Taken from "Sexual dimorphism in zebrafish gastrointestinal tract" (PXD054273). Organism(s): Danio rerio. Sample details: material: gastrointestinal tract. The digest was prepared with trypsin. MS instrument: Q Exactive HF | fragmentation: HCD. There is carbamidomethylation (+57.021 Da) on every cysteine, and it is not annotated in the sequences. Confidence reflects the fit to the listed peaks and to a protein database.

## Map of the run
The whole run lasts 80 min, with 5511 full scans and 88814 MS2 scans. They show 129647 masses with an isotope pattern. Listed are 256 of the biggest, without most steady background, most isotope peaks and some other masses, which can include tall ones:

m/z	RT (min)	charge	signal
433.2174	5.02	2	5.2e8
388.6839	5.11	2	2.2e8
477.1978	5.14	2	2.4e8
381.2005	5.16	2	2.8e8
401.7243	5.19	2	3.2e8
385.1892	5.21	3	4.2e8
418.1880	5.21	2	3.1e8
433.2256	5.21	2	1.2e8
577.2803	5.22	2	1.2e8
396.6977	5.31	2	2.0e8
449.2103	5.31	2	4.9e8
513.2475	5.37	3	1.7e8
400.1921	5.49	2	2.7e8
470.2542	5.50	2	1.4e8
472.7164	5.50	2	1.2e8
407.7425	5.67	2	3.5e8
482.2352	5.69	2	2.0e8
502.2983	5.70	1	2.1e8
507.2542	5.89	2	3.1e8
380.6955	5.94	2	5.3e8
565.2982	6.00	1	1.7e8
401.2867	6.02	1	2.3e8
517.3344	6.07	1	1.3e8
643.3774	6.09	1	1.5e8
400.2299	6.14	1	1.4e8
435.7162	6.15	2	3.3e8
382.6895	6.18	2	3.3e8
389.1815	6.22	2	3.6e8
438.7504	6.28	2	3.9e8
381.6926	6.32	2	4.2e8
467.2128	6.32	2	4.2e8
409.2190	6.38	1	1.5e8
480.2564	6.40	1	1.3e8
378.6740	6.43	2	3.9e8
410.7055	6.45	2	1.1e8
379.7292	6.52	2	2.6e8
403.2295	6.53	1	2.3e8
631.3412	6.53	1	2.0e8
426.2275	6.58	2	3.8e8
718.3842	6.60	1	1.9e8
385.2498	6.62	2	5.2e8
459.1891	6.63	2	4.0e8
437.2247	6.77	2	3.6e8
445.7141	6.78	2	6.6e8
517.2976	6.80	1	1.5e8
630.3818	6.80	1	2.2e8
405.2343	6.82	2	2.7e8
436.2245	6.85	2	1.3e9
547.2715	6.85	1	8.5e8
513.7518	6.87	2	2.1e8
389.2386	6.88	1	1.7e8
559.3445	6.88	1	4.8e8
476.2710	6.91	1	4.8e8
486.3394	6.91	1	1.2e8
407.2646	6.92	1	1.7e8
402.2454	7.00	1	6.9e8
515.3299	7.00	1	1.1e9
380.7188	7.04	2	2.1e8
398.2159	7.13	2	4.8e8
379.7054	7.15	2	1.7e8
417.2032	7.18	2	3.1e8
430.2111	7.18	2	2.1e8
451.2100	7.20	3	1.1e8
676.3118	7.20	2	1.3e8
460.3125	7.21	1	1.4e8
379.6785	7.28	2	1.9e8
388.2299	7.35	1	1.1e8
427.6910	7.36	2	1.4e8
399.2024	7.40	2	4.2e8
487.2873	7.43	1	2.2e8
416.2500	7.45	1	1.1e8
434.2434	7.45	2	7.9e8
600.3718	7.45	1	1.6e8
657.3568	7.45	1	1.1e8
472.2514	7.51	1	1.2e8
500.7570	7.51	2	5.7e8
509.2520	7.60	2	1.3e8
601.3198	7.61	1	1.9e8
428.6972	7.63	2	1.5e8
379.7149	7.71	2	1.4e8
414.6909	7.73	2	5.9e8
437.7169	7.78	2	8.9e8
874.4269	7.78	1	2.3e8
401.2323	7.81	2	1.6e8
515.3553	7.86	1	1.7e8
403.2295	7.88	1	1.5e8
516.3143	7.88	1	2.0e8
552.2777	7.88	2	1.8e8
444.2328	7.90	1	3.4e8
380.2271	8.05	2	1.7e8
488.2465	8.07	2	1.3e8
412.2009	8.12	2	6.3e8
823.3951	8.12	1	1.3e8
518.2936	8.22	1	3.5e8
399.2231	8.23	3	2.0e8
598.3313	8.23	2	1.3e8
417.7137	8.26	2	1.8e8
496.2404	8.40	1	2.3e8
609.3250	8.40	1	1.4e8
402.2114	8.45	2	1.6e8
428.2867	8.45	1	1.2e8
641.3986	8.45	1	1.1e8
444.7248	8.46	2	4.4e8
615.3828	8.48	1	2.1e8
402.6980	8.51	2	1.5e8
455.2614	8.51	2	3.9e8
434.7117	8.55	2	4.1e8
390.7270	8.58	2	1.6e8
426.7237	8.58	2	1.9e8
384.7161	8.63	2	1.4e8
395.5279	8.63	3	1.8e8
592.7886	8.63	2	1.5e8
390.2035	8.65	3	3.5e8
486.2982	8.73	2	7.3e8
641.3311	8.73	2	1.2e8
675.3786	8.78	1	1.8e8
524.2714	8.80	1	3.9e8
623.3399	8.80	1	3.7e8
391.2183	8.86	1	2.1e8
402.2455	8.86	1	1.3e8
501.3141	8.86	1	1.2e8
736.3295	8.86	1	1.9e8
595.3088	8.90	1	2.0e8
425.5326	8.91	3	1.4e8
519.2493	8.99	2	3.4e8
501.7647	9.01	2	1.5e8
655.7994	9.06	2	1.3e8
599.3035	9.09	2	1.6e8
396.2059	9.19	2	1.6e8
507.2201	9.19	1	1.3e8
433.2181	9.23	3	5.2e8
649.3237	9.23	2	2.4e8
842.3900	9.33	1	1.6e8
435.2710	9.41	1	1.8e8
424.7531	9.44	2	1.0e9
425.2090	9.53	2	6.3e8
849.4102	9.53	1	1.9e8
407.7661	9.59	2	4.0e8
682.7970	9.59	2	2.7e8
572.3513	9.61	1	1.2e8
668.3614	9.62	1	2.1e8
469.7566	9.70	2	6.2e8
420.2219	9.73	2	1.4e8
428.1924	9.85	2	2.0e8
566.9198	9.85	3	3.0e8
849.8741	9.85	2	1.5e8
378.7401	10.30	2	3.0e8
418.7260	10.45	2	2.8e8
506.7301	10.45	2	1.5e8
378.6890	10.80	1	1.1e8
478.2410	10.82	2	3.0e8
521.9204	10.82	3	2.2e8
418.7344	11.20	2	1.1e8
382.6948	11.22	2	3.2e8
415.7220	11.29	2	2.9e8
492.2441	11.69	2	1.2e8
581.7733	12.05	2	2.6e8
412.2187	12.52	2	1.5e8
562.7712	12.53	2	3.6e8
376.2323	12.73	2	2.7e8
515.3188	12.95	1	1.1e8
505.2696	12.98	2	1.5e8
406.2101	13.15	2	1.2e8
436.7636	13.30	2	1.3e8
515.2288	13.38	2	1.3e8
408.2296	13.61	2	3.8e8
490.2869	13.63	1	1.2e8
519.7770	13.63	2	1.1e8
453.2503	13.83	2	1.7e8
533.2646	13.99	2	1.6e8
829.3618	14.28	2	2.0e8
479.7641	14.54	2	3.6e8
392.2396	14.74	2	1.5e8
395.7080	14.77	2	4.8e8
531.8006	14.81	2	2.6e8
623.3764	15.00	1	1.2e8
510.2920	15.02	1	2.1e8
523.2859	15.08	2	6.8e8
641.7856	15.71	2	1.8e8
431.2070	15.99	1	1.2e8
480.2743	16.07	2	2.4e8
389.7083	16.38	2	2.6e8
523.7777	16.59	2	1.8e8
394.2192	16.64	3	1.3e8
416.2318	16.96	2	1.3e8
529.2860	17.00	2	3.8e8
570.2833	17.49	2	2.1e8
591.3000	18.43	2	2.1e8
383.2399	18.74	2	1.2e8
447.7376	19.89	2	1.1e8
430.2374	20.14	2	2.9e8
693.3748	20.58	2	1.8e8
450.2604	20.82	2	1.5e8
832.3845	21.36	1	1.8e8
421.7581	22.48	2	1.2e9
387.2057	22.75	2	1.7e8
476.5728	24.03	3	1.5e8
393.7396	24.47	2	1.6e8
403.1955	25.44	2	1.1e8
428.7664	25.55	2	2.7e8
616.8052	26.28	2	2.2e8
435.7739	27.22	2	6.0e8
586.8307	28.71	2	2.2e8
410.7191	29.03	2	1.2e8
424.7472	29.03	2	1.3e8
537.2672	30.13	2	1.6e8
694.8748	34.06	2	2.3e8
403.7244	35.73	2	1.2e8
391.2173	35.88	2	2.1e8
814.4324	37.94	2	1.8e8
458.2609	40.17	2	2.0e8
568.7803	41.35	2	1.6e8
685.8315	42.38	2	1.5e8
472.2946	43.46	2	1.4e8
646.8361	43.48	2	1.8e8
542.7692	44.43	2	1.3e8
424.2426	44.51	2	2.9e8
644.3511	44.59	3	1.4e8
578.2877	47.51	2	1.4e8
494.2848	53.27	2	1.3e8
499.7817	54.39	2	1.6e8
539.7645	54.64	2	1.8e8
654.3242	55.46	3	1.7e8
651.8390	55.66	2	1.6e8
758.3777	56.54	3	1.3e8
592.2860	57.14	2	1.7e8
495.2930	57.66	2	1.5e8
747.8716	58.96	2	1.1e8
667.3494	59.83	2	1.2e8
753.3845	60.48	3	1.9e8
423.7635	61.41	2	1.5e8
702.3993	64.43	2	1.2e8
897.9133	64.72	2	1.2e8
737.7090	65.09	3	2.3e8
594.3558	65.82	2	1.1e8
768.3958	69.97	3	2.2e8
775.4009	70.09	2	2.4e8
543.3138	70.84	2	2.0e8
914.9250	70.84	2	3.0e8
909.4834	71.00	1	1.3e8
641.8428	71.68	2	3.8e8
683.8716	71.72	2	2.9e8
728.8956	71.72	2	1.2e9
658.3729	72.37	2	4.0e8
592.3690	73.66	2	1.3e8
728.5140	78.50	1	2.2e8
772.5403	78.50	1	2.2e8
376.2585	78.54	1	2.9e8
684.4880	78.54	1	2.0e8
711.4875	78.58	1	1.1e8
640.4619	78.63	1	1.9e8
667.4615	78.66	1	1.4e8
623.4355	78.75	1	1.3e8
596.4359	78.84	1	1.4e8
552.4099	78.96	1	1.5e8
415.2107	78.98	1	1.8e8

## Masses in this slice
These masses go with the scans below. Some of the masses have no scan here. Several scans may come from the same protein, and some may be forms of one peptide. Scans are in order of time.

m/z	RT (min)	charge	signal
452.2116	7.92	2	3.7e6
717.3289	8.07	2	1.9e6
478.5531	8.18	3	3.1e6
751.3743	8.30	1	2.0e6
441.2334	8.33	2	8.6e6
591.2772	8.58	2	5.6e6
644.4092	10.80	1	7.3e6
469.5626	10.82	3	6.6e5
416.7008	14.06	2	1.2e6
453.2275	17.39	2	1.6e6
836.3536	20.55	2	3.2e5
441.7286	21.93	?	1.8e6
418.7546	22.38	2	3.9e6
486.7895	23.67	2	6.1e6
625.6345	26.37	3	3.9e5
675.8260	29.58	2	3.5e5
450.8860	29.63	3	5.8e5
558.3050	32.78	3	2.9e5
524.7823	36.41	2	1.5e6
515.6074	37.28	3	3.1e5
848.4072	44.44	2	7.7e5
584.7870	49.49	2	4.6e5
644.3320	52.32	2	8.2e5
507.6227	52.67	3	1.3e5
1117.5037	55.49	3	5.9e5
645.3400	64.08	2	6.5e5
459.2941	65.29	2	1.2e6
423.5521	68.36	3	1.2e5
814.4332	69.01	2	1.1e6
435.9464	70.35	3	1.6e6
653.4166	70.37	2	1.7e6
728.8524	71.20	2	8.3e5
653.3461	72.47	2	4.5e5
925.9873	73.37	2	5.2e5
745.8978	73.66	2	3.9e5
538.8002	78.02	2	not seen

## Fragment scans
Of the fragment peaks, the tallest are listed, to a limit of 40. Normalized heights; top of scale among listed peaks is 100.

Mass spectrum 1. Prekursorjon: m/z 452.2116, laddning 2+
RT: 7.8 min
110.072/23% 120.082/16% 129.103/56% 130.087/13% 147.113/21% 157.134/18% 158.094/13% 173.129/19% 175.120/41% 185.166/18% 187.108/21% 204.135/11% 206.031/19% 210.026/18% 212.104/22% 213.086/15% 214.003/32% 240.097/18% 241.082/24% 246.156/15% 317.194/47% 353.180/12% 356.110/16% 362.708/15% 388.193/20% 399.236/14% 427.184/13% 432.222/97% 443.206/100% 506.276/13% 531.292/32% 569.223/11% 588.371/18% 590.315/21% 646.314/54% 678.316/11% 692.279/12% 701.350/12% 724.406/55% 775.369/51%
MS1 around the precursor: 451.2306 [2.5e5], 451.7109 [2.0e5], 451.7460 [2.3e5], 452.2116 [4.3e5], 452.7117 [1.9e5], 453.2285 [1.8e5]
Fragment ions: 158.094 = y1-NH3; 175.120 = y1; 240.097 = b2-H2O; 241.082 = b2-NH3; 246.156 = y2; 317.194 = y3; 356.110 = b3-NH3; 432.222 = y4; 443.206 = parent-H2O 2+; 531.292 = y5; 569.223 = b5-H2O; 646.314 = y6; 775.369 = y7
What it could be:
* QEDVDAAR (confidence 99%)
Protein: Lactase/phlorizin hydrolase isoform X1 (lct, A0A8M9QKD0)

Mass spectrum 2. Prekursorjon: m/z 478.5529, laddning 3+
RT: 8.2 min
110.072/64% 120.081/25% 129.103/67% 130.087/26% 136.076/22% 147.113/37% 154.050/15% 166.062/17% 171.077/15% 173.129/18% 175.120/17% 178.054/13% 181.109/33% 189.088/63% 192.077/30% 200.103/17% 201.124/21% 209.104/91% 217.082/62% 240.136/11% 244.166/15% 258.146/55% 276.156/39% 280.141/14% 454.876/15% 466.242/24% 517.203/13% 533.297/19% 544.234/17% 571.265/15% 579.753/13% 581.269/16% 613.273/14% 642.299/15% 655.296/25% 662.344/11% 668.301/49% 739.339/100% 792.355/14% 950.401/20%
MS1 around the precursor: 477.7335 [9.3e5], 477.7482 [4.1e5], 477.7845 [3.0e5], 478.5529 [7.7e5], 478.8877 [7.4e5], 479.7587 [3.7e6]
Fragment ions: 110.072 = imm(H); 129.103 = y1-H2O; 130.087 = y1-NH3; 136.076 = imm(Y); 147.113 = y1; 181.109 = a2; 209.104 = b2; 258.146 = y2-H2O; 276.156 = y2; 280.141 = b3; 454.876 = y11 3+; 517.203 = HTYD internal; 579.753 = b10 2+; 613.273 = y10 2+; 642.299 = b6; 655.296 = y5; 792.355 = y6
What it could be:
* AHAQAYHTYDEK (confidence 99%)
Protein: Lactase/phlorizin hydrolase isoform X1 (lct, A0A8M9QKD0)
Likely also present: SEASDYQR/2 at m/z 478.21, with 175.120 = y1; 217.082 = b2; 466.242 = y3; 581.269 = y4; 668.301 = y5; 739.339 = y6

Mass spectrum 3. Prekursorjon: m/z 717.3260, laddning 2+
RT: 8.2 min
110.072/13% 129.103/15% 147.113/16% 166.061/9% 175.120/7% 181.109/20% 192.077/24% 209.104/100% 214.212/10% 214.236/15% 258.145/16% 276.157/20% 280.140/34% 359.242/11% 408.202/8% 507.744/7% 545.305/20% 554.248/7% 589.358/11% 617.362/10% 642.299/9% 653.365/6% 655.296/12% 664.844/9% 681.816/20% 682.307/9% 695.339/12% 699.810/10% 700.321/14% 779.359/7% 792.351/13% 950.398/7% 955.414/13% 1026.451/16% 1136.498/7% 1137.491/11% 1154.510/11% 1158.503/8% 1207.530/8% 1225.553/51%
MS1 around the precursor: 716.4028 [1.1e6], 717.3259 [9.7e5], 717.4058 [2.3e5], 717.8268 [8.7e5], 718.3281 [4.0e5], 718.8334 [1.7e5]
Same neutral mass as scan 2, at another charge and at about the same time. The peaks in common include that scan's b2, b3, b6, y1, y2, y5 and y6.
Fragment ions: 110.072 = imm(H); 129.103 = y1-H2O; 147.113 = y1; 181.109 = a2; 209.104 = b2; 258.145 = y2-H2O; 276.157 = y2; 280.140 = b3; 408.202 = b4; 554.248 = y4; 642.299 = b6; 655.296 = y5; 681.816 = y11 2+; 779.359 = b7; 792.351 = y6; 955.414 = y7; 1026.451 = y8; 1136.498 = y9-H2O; 1137.491 = y9-NH3; 1154.510 = y9; 1158.503 = b10; 1207.530 = y10-H2O; 1225.553 = y10
What it could be:
* AHAQAYHTYDEK (confidence 99%)
Protein: Lactase/phlorizin hydrolase isoform X1 (lct, A0A8M9QKD0)

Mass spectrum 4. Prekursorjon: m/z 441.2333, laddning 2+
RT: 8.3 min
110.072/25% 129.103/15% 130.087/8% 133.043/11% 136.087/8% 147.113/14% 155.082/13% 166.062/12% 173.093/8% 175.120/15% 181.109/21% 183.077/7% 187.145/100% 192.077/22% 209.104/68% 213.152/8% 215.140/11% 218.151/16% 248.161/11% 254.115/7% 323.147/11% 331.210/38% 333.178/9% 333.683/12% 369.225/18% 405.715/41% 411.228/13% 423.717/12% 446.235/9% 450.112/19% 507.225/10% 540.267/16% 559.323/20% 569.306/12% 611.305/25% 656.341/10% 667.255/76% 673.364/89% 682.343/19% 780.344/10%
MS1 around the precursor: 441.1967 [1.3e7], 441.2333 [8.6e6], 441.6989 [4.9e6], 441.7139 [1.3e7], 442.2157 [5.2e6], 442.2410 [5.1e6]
Fragment ions: 110.072 = imm(H); 175.120 = y1; 181.109 = a2; 209.104 = b2; 323.147 = b3; 331.210 = y3; 405.715 = y7 2+; 446.235 = y4; 559.323 = y5; 656.341 = y6-NH3; 673.364 = y6
What it could be:
* AHNLDGVR (confidence 99%)
Protein: Lactase/phlorizin hydrolase isoform X1 (lct, A0A8M9QKD0)

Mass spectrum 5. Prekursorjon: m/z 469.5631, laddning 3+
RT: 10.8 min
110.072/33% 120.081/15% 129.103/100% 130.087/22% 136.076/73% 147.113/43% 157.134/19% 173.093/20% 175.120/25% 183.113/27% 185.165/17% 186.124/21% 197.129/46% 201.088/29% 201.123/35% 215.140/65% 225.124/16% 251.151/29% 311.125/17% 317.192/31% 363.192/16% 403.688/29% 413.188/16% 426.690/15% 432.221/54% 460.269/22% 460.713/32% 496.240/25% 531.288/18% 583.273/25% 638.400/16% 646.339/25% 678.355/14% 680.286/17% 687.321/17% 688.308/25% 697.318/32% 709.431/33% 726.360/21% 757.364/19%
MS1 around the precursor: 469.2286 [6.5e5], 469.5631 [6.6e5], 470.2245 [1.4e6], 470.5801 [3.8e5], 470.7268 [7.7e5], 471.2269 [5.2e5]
Fragment ions: 136.076 = imm(Y); 175.120 = y1; 317.192 = y3; 432.221 = y4; 531.288 = y5
What it could be:
* NPYKQEDVDAAR with an M+1 precursor (confidence 80%)
Protein: Lactase/phlorizin hydrolase isoform X1 (lct, A0A8M9QKD0), if the peptide is right

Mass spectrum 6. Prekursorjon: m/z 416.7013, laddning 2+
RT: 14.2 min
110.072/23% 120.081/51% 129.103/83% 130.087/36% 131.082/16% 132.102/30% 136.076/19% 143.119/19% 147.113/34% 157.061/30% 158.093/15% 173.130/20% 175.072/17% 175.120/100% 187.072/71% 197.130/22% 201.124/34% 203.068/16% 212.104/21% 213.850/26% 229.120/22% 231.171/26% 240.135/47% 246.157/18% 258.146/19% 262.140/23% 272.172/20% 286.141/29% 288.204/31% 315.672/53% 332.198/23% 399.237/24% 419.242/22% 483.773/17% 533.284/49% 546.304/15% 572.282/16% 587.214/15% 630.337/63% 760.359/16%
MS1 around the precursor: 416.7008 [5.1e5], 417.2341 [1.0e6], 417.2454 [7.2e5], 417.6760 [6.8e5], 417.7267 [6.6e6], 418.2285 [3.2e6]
Fragment ions: 120.081 = imm(F); 158.093 = y1-NH3; 175.072 = a2; 175.120 = y1; 203.068 = b2; 272.172 = y2; 315.672 = y5 2+; 419.242 = y3; 533.284 = y4; 630.337 = y5
What it could be:
* SDPNFPR (confidence 95%)
Protein: Lactase/phlorizin hydrolase isoform X1 (lct, A0A8M9QKD0)

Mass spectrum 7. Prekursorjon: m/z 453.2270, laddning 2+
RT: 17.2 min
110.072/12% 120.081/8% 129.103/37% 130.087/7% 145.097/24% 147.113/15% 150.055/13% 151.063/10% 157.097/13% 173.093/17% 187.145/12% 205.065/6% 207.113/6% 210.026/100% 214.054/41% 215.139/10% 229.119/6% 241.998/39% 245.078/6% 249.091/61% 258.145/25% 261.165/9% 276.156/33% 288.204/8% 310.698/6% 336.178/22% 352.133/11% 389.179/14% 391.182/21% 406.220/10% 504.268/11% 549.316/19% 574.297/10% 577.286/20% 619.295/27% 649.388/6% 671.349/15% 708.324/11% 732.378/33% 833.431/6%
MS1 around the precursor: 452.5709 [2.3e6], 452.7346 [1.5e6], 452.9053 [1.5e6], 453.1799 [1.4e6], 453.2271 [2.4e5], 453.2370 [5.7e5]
Fragment ions: 120.081 = imm(F); 207.113 = a2; 288.204 = y2; 336.178 = y6 2+; 389.179 = b4; 574.297 = y5; 671.349 = y6
What it could be:
* FSPGDNIR (confidence 90%)
Protein: Ferric-chelate reductase 1 (frrs1a, A0AB32T7Q4)
Likely also present: ATLDIDEK/2 at m/z 452.73, with 147.113 = y1; 173.093 = b2; 276.156 = y2; 391.182 = y3; 504.268 = y4; 619.295 = y5; 732.378 = y6; 833.431 = y7

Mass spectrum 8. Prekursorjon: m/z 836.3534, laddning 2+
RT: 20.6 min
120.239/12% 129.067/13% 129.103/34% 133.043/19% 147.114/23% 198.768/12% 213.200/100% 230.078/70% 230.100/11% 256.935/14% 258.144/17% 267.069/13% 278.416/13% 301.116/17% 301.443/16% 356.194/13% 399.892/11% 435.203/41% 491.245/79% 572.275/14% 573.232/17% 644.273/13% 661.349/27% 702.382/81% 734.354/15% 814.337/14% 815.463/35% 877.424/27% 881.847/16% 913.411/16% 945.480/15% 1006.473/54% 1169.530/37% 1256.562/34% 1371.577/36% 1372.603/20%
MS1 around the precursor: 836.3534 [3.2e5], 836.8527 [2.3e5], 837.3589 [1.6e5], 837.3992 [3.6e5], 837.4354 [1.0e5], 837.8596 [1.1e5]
Fragment ions: 129.103 = y1-H2O; 147.114 = y1; 230.078 = b2; 258.144 = y2-NH3; 301.116 = b3; 491.245 = y4; 661.349 = y6; 877.424 = y8; 1006.473 = y9; 1169.530 = y10; 1256.562 = y11; 1371.577 = y12
What it could be:
* DNADSYEDTAVSEQK (confidence 99%)
Protein: Lactase/phlorizin hydrolase isoform X1 (lct, A0A8M9QKD0)

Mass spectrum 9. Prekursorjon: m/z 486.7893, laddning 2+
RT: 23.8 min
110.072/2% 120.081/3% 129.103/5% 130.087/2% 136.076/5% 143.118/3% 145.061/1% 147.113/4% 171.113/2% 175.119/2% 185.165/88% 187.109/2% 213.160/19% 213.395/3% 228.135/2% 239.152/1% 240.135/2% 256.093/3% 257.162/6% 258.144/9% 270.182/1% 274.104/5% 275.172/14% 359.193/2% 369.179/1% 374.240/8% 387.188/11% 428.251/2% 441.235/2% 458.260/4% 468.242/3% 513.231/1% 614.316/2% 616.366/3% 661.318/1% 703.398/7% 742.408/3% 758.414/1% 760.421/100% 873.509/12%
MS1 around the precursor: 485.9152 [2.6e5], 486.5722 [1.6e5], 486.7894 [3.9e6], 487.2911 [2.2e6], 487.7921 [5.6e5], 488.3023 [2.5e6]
Fragment ions: 129.103 = y1-H2O; 130.087 = y1-NH3; 143.118 = IG-CO internal; 145.061 = GS internal; 147.113 = y1; 171.113 = IG internal; 185.165 = a2; 213.160 = b2; 228.135 = VQ internal; 256.093 = GSE-H2O internal; 257.162 = y2-H2O; 258.144 = y2-NH3; 270.182 = b3; 274.104 = GSE internal; 275.172 = y2; 374.240 = y3; 387.188 = IGSE internal; 428.251 = y8-H2O 2+; 468.242 = b5-H2O; 616.366 = y5; 703.398 = y6; 742.408 = y7-H2O; 760.421 = y7; 873.509 = y8
What it could be:
* VIGSELVQK (confidence 99%)
Protein: 26S proteasome regulatory subunit 7 (psmc2, Q7T3B1)

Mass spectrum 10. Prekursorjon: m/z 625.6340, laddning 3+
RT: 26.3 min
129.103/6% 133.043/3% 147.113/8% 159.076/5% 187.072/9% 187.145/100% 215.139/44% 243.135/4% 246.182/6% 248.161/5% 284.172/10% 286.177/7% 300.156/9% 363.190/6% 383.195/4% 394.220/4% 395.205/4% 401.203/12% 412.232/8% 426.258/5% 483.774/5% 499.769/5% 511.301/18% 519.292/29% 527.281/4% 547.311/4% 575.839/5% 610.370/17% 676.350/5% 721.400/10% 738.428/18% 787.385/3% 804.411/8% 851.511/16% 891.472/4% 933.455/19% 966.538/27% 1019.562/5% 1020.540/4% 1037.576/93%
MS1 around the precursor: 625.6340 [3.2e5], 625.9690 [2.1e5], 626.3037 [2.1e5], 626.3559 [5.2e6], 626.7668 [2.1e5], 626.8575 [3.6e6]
Fragment ions: 129.103 = y1-H2O; 133.043 = imm(C(cam)); 147.113 = y1; 187.145 = a2; 215.139 = b2; 246.182 = y2; 300.156 = GIE internal; 395.205 = AVSH internal
What it could be:
* LTCNGIEGSAVSHTSDVK (confidence 60%)
Protein: Ferric-chelate reductase 1 (frrs1a, A0AB32T7Q4), if the peptide is right
Likely also present: TIADLQVVQHK/2 at m/z 626.36, with 284.172 = y2; 286.177 = b3; 401.203 = b4; 412.232 = y3; 511.301 = y4; 610.370 = y5; 738.428 = y6; 851.511 = y7; 966.538 = y8; 1037.576 = y9

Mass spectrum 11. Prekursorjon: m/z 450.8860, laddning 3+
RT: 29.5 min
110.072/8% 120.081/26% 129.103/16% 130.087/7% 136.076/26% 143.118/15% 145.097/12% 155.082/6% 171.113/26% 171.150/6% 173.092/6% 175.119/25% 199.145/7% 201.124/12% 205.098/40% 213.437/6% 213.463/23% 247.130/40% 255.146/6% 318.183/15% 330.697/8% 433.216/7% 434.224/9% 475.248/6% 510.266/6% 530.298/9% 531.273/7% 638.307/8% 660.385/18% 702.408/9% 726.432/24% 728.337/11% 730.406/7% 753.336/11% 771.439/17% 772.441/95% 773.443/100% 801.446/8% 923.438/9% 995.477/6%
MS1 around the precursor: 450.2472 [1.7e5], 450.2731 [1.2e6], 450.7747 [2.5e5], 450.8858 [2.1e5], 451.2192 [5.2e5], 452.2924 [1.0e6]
Fragment ions: 110.072 = imm(H); 136.076 = imm(Y); 175.119 = y1; 475.248 = y3; 638.307 = y4; 753.336 = y5; 923.438 = y7
What it could be:
* INEAGLDYYHR (confidence 90%)
Protein: Lactase/phlorizin hydrolase isoform X1 (lct, A0A8M9QKD0)

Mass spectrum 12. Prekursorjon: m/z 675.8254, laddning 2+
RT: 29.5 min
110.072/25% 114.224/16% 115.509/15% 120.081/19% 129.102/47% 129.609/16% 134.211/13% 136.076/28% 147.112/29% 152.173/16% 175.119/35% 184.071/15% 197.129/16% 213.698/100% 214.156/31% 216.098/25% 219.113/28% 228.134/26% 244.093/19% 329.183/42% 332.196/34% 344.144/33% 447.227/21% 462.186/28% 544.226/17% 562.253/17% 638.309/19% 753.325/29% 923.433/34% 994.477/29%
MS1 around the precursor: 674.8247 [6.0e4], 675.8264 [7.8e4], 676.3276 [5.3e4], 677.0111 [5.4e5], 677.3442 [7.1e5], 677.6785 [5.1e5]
Same neutral mass as scan 11, at another charge and at about the same time. The peaks in common include scan 11's y1, y4, y5 and y7.
Fragment ions: 110.072 = imm(H); 136.076 = imm(Y); 175.119 = y1; 228.134 = b2; 329.183 = a3; 562.253 = y9 2+; 638.309 = y4; 753.325 = y5; 923.433 = y7; 994.477 = y8
What it could be:
* INEAGLDYYHR (confidence 99%)
Protein: Lactase/phlorizin hydrolase isoform X1 (lct, A0A8M9QKD0)

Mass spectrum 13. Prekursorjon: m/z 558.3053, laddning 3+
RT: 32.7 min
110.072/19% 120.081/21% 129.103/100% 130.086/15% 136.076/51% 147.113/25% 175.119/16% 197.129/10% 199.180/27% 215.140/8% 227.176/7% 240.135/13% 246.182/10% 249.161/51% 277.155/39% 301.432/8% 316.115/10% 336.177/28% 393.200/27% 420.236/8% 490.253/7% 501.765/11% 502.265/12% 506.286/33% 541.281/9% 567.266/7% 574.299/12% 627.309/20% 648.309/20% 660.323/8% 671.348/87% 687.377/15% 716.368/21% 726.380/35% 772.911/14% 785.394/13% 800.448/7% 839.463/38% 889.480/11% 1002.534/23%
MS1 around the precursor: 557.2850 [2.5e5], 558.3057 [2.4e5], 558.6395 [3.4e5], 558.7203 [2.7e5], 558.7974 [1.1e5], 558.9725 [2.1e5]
Fragment ions: 120.081 = imm(F); 175.119 = y1; 336.177 = y7 2+; 574.299 = y6; 671.348 = y7; 716.368 = y13 2+; 772.911 = y14 2+
What it could be:
* KLLEDFQKPGGVGER (confidence 90%)
Protein: Carnitine O-acetyltransferase (crata, Q642H6)

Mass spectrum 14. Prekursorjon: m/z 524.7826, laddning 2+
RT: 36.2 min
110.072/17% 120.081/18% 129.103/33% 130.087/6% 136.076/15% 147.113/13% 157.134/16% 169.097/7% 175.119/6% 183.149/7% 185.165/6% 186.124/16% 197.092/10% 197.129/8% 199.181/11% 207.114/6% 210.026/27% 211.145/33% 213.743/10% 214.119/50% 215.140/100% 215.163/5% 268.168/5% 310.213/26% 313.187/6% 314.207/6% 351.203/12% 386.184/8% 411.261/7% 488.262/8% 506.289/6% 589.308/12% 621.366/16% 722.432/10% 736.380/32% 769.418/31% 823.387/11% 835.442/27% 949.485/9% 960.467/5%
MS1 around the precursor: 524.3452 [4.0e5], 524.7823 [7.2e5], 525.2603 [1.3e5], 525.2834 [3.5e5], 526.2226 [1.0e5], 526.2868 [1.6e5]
Fragment ions: 110.072 = imm(H); 120.081 = imm(F); 129.103 = y1-H2O; 130.087 = y1-NH3; 147.113 = y1; 186.124 = a2; 197.092 = b2-NH3; 214.119 = b2; 313.187 = b3; 351.203 = y3; 386.184 = FTH internal; 488.262 = y4; 589.308 = y5; 736.380 = y6; 835.442 = y7; 949.485 = y8
What it could be:
* VNVFTHFGK (confidence 99%)
Protein: Carnitine O-acetyltransferase (crata, Q642H6)

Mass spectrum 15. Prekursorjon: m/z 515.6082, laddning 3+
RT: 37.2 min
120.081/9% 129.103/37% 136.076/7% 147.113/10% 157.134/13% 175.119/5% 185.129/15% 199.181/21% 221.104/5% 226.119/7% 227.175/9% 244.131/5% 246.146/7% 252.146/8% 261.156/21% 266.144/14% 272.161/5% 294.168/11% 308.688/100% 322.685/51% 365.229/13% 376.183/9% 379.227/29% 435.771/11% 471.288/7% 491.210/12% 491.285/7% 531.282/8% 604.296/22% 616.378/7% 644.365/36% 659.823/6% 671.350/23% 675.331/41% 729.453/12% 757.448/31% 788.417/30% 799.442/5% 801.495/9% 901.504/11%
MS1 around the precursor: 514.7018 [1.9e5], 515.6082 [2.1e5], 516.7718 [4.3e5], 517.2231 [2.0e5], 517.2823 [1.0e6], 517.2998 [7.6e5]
Fragment ions: 120.081 = imm(F); 175.119 = y1; 199.181 = a2; 227.175 = b2; 659.823 = y12 2+; 671.350 = y7; 799.442 = y8
What it could be:
* LLEDFQKPGGVGER (confidence 90%)
Protein: Carnitine O-acetyltransferase (crata, Q642H6)

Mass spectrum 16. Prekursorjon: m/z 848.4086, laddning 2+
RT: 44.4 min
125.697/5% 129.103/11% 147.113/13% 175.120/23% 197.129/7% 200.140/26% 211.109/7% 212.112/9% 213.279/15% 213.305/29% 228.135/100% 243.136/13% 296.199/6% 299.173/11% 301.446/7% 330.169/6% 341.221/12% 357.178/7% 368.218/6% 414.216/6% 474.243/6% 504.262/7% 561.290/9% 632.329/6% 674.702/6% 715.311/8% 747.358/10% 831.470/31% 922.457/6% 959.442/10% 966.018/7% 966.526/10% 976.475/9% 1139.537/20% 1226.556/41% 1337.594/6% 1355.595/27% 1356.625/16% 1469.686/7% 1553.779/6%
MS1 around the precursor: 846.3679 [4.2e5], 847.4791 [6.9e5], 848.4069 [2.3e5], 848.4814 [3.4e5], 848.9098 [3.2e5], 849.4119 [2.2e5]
Fragment ions: 129.103 = y1-H2O; 147.113 = y1; 200.140 = a2; 211.109 = b2-NH3; 228.135 = b2; 243.136 = IE internal; 330.169 = IES internal; 341.221 = b3; 357.178 = NIE internal; 504.262 = y4; 632.329 = y5; 747.358 = y6; 959.442 = y8-NH3; 976.475 = y8; 1139.537 = y9; 1226.556 = y10; 1337.594 = y11-H2O; 1355.595 = y11
What it could be:
* LNIESYQTDQDIEK (confidence 99%)
Protein: Lactase/phlorizin hydrolase isoform X1 (lct, A0A8M9QKD0)

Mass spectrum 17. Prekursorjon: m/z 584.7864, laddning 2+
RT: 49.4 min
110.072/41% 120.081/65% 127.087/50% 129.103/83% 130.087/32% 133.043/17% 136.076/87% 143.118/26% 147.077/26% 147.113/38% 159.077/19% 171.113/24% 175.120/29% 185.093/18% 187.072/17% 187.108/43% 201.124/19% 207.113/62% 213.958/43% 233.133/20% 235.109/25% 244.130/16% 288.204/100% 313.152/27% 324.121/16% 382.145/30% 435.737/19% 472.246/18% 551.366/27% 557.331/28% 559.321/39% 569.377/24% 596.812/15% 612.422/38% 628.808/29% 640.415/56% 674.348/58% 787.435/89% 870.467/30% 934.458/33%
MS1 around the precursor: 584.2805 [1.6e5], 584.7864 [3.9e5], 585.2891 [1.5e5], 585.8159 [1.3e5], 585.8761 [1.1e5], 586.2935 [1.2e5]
Fragment ions: 136.076 = imm(Y); 175.120 = y1; 207.113 = a2; 235.109 = b2; 288.204 = y2; 382.145 = b3; 559.321 = y5; 674.348 = y6; 787.435 = y7; 870.467 = y8-CH4SO
What it could be:
* AYM(+15.99)LDGVDIR (confidence 99%)
Protein: Lactase/phlorizin hydrolase isoform X1 (lct, A0A8M9QKD0)

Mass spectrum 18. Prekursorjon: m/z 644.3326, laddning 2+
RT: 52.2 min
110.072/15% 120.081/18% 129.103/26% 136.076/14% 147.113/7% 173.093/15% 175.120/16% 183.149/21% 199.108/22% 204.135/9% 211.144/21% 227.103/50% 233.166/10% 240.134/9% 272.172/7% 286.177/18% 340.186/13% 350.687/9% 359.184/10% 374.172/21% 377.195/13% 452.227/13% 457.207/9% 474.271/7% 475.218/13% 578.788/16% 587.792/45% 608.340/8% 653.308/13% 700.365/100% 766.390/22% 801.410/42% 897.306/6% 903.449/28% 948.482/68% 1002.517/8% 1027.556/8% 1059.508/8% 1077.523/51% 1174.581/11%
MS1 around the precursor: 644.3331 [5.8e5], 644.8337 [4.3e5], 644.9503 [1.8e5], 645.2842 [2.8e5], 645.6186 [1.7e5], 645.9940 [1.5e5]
Fragment ions: 120.081 = imm(F); 175.120 = y1; 183.149 = a2; 199.108 = TP internal; 211.144 = b2; 227.103 = PE internal; 340.186 = b3; 350.687 = y6 2+; 374.172 = PEF internal; 474.271 = y4; 475.218 = PEFT internal; 578.788 = y10-H2O 2+; 587.792 = y10 2+; 700.365 = y6; 801.410 = y7; 948.482 = y8; 1059.508 = y9-H2O; 1077.523 = y9; 1174.581 = y10
What it could be:
* LPEFTPEEVAR (confidence 99%)
Protein: Lactase/phlorizin hydrolase isoform X1 (lct, A0A8M9QKD0)

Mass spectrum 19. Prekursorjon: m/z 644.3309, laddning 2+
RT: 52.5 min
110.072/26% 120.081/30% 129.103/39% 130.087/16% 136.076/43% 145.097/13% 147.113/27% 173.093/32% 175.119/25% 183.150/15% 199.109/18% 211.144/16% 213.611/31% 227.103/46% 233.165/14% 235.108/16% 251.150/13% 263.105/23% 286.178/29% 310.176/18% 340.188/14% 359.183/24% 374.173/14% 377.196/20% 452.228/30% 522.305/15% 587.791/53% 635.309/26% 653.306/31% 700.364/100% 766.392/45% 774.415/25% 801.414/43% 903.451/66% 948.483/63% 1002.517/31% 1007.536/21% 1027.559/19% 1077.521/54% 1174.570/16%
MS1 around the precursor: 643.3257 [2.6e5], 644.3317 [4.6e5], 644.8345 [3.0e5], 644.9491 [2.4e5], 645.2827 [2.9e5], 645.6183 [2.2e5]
Same precursor as scan 18 and at about the same time. Shared peaks include scan 18's b3, y1, y6, y7, y8, y9, y10 and y10 2+.
Fragment ions: 120.081 = imm(F); 175.119 = y1; 183.150 = a2; 211.144 = b2; 340.188 = b3; 374.173 = PEF internal; 587.791 = y10 2+; 700.364 = y6; 801.414 = y7; 948.483 = y8; 1077.521 = y9; 1174.570 = y10
What it could be:
* LPEFTPEEVAR (confidence 99%)
Protein: Lactase/phlorizin hydrolase isoform X1 (lct, A0A8M9QKD0)

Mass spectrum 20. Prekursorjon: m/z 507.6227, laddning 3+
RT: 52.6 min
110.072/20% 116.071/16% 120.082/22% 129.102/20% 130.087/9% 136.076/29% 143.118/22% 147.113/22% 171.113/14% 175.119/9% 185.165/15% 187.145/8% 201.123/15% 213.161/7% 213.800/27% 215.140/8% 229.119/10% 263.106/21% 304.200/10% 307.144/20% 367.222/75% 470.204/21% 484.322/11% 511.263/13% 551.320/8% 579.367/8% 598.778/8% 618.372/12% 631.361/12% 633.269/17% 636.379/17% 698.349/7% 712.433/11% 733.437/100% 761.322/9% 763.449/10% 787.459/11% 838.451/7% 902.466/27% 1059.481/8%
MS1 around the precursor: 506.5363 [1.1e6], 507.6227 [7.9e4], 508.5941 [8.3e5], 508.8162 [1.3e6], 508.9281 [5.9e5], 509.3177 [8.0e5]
Fragment ions: 215.140 = y2; 484.322 = y4; 511.263 = b5; 712.433 = y6
What it could be:
* RPGAEINADLLRPV (confidence 80%)
Protein: Fibronectin (fn1b, A2CEW3), if the peptide is right

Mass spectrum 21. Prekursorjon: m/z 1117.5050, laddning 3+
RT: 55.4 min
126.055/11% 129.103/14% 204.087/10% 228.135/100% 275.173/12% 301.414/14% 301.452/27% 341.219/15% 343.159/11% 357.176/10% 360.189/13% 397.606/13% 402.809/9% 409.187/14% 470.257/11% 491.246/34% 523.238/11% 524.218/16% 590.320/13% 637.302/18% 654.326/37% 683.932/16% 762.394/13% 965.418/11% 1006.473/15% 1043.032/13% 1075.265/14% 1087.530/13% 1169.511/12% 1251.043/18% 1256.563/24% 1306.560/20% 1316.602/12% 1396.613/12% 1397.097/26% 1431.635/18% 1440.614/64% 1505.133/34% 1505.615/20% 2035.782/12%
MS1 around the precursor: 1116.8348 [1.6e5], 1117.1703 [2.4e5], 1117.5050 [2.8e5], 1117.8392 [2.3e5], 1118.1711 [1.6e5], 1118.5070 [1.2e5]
Fragment ions: 129.103 = y1-H2O; 228.135 = b2; 275.173 = y2; 341.219 = b3; 357.176 = NIE internal; 470.257 = b4; 491.246 = y4; 590.320 = y5; 762.394 = y7; 1006.473 = y9; 1169.511 = y10; 1251.043 = y22 2+; 1256.563 = y11; 1306.560 = y23-NH3 2+; 1396.613 = y24 2+; 1431.635 = y25-NH3 2+
What it could be:
* LNIESYQTDQDIEKDNADSYEDTAVSEQK with an M+2 precursor (confidence 65%)
* LNIESYQTDQDIEKDN(+0.98)ADSYEDTAVSEQK with an M+1 precursor (confidence 15%)
* LNIESYQ(+0.98)TDQDIEKDNADSYEDTAVSEQK with an M+1 precursor (confidence 10%)
Deamidation and a 13C precursor both add about 1 Da.
Protein: Lactase/phlorizin hydrolase isoform X1 (lct, A0A8M9QKD0)

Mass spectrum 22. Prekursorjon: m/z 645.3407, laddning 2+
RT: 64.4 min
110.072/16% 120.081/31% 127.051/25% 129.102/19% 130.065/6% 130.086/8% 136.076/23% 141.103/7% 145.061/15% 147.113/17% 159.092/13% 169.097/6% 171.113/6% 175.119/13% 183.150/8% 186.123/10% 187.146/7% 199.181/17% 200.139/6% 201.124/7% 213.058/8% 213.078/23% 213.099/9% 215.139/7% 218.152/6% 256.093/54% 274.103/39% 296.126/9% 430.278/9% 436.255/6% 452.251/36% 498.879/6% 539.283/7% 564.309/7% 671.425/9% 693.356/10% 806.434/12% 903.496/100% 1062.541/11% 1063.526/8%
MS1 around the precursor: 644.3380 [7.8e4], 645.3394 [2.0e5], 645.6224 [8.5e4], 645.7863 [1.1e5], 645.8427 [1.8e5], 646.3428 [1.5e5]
Fragment ions: 120.081 = imm(F); 127.051 = b2-H2O; 129.102 = y1-H2O; 130.086 = y1-NH3; 145.061 = b2; 147.113 = y1; 200.139 = y2-H2O; 201.124 = y2-NH3; 218.152 = y2; 256.093 = b3-H2O; 274.103 = b3; 436.255 = y4; 452.251 = y8 2+; 539.283 = PLEQA internal; 564.309 = y5; 693.356 = y6; 806.434 = y7; 903.496 = y8
What it could be:
* GSELPLEQAFAK (confidence 99%)
Protein: Phosphatidylinositol-3-phosphatase SAC1-A (sacm1la, A4VCH0)

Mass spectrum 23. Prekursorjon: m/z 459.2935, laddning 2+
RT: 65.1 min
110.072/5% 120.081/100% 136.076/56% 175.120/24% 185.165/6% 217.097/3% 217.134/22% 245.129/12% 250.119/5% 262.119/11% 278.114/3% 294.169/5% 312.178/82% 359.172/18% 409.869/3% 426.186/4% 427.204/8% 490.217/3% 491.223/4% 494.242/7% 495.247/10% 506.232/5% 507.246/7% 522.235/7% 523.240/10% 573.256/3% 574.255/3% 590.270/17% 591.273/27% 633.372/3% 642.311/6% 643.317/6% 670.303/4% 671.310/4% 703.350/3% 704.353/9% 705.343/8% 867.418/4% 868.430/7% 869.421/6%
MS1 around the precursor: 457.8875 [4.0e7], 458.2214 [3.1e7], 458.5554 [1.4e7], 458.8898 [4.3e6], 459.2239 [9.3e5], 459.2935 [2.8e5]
Fragment ions: 120.081 = imm(F); 185.165 = a2
What it could be:
* VLQFLLGK (confidence 60%)
Protein: Endoplasmic reticulum transmembrane helix translocase (atp13a1, F1R1X4), if the peptide is right

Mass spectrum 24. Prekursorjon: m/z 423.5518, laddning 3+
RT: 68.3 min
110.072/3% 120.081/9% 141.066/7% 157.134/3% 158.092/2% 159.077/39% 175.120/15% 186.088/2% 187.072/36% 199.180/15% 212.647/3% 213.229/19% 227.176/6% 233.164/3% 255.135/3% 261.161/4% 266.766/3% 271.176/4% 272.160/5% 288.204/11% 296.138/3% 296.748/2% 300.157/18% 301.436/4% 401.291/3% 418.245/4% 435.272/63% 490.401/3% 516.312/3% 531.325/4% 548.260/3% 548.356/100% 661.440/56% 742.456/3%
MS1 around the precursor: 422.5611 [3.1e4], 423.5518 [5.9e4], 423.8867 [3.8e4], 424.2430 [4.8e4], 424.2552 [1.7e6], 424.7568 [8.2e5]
Fragment ions: 110.072 = imm(H); 120.081 = imm(F); 141.066 = b2-H2O; 158.092 = y1-NH3; 159.077 = b2; 175.120 = y1; 271.176 = y2-NH3; 288.204 = y2; 296.138 = b3; 401.291 = y3; 516.312 = y4
What it could be:
* SAHFYFDIIR (confidence 99%)
Protein: Lactase/phlorizin hydrolase isoform X1 (lct, A0A8M9QKD0)

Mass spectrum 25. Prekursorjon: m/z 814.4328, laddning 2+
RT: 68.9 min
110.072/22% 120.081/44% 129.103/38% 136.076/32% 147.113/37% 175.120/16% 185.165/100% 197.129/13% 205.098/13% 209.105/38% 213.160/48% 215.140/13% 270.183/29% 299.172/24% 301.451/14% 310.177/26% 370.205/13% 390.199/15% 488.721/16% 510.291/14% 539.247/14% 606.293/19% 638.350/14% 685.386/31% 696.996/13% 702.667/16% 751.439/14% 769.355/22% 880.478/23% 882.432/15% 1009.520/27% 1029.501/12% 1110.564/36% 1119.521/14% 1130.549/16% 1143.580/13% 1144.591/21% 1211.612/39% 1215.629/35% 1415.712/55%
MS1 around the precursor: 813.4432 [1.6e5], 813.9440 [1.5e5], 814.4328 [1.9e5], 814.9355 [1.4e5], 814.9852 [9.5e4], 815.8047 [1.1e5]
Fragment ions: 120.081 = imm(F); 129.103 = y1-H2O; 136.076 = imm(Y); 147.113 = y1; 185.165 = a2; 205.098 = GF internal; 213.160 = b2; 270.183 = b3; 310.177 = y2; 510.291 = y4; 638.350 = y5; 751.439 = y6; 880.478 = y7; 1009.520 = y8; 1110.564 = y9; 1211.612 = y10; 1415.712 = y12
What it could be:
* VIGFTTEEIQTVYK (confidence 99%)
Protein: Unconventional myosin-Id (myo1d, E7F9L8)

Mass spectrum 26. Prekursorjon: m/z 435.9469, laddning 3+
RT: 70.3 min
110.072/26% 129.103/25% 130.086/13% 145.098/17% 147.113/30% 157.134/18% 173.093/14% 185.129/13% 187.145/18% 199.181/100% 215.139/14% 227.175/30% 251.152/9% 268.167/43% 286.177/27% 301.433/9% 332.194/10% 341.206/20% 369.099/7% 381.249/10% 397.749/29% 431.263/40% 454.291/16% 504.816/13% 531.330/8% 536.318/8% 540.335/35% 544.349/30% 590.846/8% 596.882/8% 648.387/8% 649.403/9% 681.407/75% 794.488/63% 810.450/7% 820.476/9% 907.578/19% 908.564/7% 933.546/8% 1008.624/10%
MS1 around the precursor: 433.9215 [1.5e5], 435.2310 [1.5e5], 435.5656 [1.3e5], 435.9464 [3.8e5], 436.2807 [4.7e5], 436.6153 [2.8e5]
Fragment ions: 110.072 = imm(H); 129.103 = y1-H2O; 130.086 = y1-NH3; 145.098 = AT-CO internal; 147.113 = y1; 157.134 = LA-CO internal; 173.093 = AT internal; 185.129 = LA internal; 187.145 = TI-CO internal; 199.181 = a2; 215.139 = TI internal; 227.175 = b2; 251.152 = LH internal; 268.167 = LAT-H2O internal; 286.177 = LAT internal; 341.206 = y6 2+; 381.249 = b4-H2O; 397.749 = y7 2+; 431.263 = y4; 454.291 = y8 2+; 504.816 = y9 2+; 531.330 = y10-H2O 2+; 540.335 = y10 2+; 544.349 = y5; 596.882 = y11 2+; 681.407 = y6; 794.488 = y7; 907.578 = y8; 1008.624 = y9
What it could be:
* ILATILHLGNLK (confidence 99%)
Protein: Unconventional myosin-Id (myo1d, E7F9L8)

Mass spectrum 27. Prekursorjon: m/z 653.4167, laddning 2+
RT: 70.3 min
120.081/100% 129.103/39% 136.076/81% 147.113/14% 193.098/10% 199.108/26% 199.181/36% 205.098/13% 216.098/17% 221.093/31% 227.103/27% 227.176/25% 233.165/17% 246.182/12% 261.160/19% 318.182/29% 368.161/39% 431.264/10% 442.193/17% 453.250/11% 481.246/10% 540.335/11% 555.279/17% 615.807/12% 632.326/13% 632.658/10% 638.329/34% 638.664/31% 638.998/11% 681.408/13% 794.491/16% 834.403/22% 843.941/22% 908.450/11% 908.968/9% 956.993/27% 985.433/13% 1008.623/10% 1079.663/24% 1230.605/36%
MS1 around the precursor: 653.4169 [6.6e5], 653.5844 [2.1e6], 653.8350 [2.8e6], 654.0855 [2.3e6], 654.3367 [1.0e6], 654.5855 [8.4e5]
The same neutral mass as scan 26, at another charge and at about the same time. The peaks in common include that scan's b2, y1, y4, y6, y7, y9 and y10 2+.
Fragment ions: 129.103 = y1-H2O; 147.113 = y1; 199.181 = a2; 227.176 = b2; 431.264 = y4; 540.335 = y10 2+; 681.408 = y6; 794.491 = y7; 1008.623 = y9; 1079.663 = y10
What it could be:
* ILATILHLGNLK (confidence 99%)
Protein: Unconventional myosin-Id (myo1d, E7F9L8)

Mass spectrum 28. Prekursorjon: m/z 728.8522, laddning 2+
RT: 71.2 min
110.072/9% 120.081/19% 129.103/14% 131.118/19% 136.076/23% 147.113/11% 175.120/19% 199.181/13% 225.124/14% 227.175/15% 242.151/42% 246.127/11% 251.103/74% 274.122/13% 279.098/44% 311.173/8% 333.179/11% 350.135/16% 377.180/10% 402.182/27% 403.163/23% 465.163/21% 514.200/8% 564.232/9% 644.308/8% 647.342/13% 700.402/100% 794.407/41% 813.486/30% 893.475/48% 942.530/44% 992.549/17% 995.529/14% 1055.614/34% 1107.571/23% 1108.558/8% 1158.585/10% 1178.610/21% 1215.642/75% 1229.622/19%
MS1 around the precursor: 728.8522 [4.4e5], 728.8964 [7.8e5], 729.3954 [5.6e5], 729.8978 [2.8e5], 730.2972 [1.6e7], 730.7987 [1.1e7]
Fragment ions: 120.081 = imm(F); 129.103 = y1-H2O; 136.076 = imm(Y); 147.113 = y1; 251.103 = a2; 279.098 = b2; 333.179 = y3; 350.135 = b3; 465.163 = b4; 564.232 = b5; 647.342 = y6; 794.407 = y7; 893.475 = y8; 992.549 = y9; 1107.571 = y10; 1178.610 = y11
What it could be:
* DYADVVFNSLGEK (confidence 99%)
Protein: Lactase/phlorizin hydrolase isoform X1 (lct, A0A8M9QKD0)
Likely also present: LQCLEIPILSDR/2 at m/z 728.90, with 175.120 = y1; 242.151 = b2; 377.180 = y3; 402.182 = b3; 644.308 = b5; 700.402 = y6; 813.486 = y7; 942.530 = y8; 1055.614 = y9; 1215.642 = y10

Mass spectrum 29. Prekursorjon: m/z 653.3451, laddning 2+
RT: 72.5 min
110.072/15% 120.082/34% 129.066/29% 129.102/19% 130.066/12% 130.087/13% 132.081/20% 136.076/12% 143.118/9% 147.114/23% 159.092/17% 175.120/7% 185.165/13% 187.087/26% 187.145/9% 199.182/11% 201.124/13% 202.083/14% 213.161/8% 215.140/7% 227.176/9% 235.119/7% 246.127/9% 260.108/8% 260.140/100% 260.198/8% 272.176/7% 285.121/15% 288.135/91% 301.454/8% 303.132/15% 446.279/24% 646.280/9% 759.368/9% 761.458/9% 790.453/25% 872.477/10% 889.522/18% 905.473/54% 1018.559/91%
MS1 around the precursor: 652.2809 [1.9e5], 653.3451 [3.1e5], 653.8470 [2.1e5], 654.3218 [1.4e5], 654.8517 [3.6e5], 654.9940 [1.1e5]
Fragment ions: 129.102 = y1-H2O; 130.087 = y1-NH3; 147.114 = y1; 159.092 = imm(W); 201.124 = SI internal; 260.140 = a2; 260.198 = y2; 288.135 = b2; 446.279 = y3; 790.453 = y7; 905.473 = y8; 1018.559 = y9
What it could be:
* TWLDSGSIWLK (confidence 99%)
Protein: Lactase/phlorizin hydrolase isoform X1 (lct, A0A8M9QKD0)

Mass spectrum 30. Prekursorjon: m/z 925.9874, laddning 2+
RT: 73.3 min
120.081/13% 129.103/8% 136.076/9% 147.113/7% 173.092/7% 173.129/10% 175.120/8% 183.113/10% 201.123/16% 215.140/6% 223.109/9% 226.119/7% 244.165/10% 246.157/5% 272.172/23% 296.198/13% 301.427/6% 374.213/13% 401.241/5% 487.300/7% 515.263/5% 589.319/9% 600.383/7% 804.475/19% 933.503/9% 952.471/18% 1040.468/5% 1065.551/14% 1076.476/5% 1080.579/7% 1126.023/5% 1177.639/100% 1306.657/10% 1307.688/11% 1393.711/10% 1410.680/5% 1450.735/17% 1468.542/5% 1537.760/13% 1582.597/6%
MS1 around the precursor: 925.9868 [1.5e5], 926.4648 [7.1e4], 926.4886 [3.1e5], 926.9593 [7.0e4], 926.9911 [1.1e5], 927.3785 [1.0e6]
Fragment ions: 120.081 = imm(F); 173.129 = a2; 175.120 = y1; 183.113 = b2-H2O; 201.123 = b2; 215.140 = TL internal; 246.157 = y2; 296.198 = b3-H2O; 374.213 = y3; 401.241 = b4; 487.300 = y4; 589.319 = y10 2+; 600.383 = y5; 804.475 = y7; 933.503 = y8; 1080.579 = y9; 1177.639 = y10; 1306.657 = y11; 1393.711 = y12; 1450.735 = y13; 1537.760 = y14
What it could be:
* VTLSGSEPFEGFLIQAR (confidence 99%)
Protein: Ferric-chelate reductase 1 (frrs1a, A0AB32T7Q4)

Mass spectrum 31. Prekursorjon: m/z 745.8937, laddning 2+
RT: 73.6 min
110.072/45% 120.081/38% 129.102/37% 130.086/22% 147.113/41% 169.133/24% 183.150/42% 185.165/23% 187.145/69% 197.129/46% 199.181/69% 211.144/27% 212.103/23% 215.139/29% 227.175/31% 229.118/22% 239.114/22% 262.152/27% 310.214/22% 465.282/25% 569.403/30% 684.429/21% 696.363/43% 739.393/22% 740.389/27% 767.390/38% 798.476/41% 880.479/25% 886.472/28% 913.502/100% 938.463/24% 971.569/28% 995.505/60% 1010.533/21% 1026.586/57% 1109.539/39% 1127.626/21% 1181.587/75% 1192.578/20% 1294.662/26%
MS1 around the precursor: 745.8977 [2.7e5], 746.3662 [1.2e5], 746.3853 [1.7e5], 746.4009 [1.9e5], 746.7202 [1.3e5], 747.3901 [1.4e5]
Fragment ions: 129.102 = y1-H2O; 130.086 = y1-NH3; 147.113 = y1; 169.133 = a2; 197.129 = b2; 310.214 = b3; 696.363 = y11 2+; 880.479 = y7; 995.505 = y8; 1181.587 = y9; 1294.662 = y10
What it could be:
* VPIWDQYSELLK (confidence 90%)
Protein: Fucose mutarotase (fuom, Q7ZZ03)

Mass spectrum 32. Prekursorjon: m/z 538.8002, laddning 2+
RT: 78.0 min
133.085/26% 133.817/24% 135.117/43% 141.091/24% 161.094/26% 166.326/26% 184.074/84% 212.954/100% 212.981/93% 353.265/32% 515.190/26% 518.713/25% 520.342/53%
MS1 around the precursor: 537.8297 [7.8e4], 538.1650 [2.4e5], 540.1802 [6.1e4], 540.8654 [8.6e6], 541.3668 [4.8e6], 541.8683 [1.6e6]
Fragment ions: no assignments
What it could be: unknown

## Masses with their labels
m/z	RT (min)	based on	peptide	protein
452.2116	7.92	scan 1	QEDVDAAR	lct
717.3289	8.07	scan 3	AHAQAYHTYDEK	lct
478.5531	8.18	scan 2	AHAQAYHTYDEK	lct
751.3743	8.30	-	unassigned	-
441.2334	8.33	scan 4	AHNLDGVR	lct
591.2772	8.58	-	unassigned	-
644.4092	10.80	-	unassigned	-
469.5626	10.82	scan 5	NPYKQEDVDAAR with an M+1 precursor (uncertain)	lct, if the peptide is right
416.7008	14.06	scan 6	SDPNFPR	lct
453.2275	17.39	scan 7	FSPGDNIR	frrs1a
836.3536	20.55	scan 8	DNADSYEDTAVSEQK	lct
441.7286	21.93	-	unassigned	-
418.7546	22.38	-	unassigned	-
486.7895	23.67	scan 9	VIGSELVQK	psmc2
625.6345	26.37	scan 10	LTCNGIEGSAVSHTSDVK (uncertain)	frrs1a, if the peptide is right
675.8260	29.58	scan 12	INEAGLDYYHR	lct
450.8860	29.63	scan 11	INEAGLDYYHR	lct
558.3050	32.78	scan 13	KLLEDFQKPGGVGER	crata
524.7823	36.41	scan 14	VNVFTHFGK	crata
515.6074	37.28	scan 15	LLEDFQKPGGVGER	crata
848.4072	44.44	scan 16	LNIESYQTDQDIEK	lct
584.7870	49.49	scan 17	AYM(+15.99)LDGVDIR	lct
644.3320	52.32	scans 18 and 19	LPEFTPEEVAR	lct
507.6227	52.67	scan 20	RPGAEINADLLRPV (uncertain)	fn1b, if the peptide is right
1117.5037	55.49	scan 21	LNIESYQTDQDIEKDNADSYEDTAVSEQK with an M+2 precursor (uncertain)	lct
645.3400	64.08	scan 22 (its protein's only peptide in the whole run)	GSELPLEQAFAK	sacm1la (rests on one peptide)
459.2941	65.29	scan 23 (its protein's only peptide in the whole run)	VLQFLLGK (uncertain)	atp13a1, if the peptide is right (rests on one peptide)
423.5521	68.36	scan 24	SAHFYFDIIR	lct
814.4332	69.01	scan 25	VIGFTTEEIQTVYK	myo1d
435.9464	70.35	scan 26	ILATILHLGNLK	myo1d
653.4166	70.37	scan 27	ILATILHLGNLK	myo1d
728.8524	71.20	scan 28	DYADVVFNSLGEK	lct
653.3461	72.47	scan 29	TWLDSGSIWLK	lct
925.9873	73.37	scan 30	VTLSGSEPFEGFLIQAR	frrs1a
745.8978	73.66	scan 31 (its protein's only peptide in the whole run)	VPIWDQYSELLK	fuom (rests on one peptide)
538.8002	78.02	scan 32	unassigned	-

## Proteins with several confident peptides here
- Scans 1, 2, 3, 4, 6, 8, 11, 12, 16, 17, 18, 19, 21, 24, 28 and 29: 13 peptides of Lactase/phlorizin hydrolase isoform X1 (lct, A0A8M9QKD0). These scans cover residues 1062-1073, 1183-1211, 1267-1274, 1316-1325, 1430-1440, 1482-1494, 1576-1583, 1624-1634, 1676-1686, 1742-1751 and 1780-1786 of its 1898 residues. Scan 5 may belong here too.
- Scans 7 and 30: 2 peptides of Ferric-chelate reductase 1 (frrs1a, A0AB32T7Q4). These scans cover residues 58-82 of its 591 residues. Scan 10 may belong here too.
- Scans 13, 14 and 15: 3 peptides of Carnitine O-acetyltransferase (crata, Q642H6). These scans cover residues 73-87 and 416-424 of its 631 residues.
- Scans 25, 26 and 27: 2 peptides of Unconventional myosin-Id (myo1d, E7F9L8). These scans cover residues 256-281 of its 1004 residues.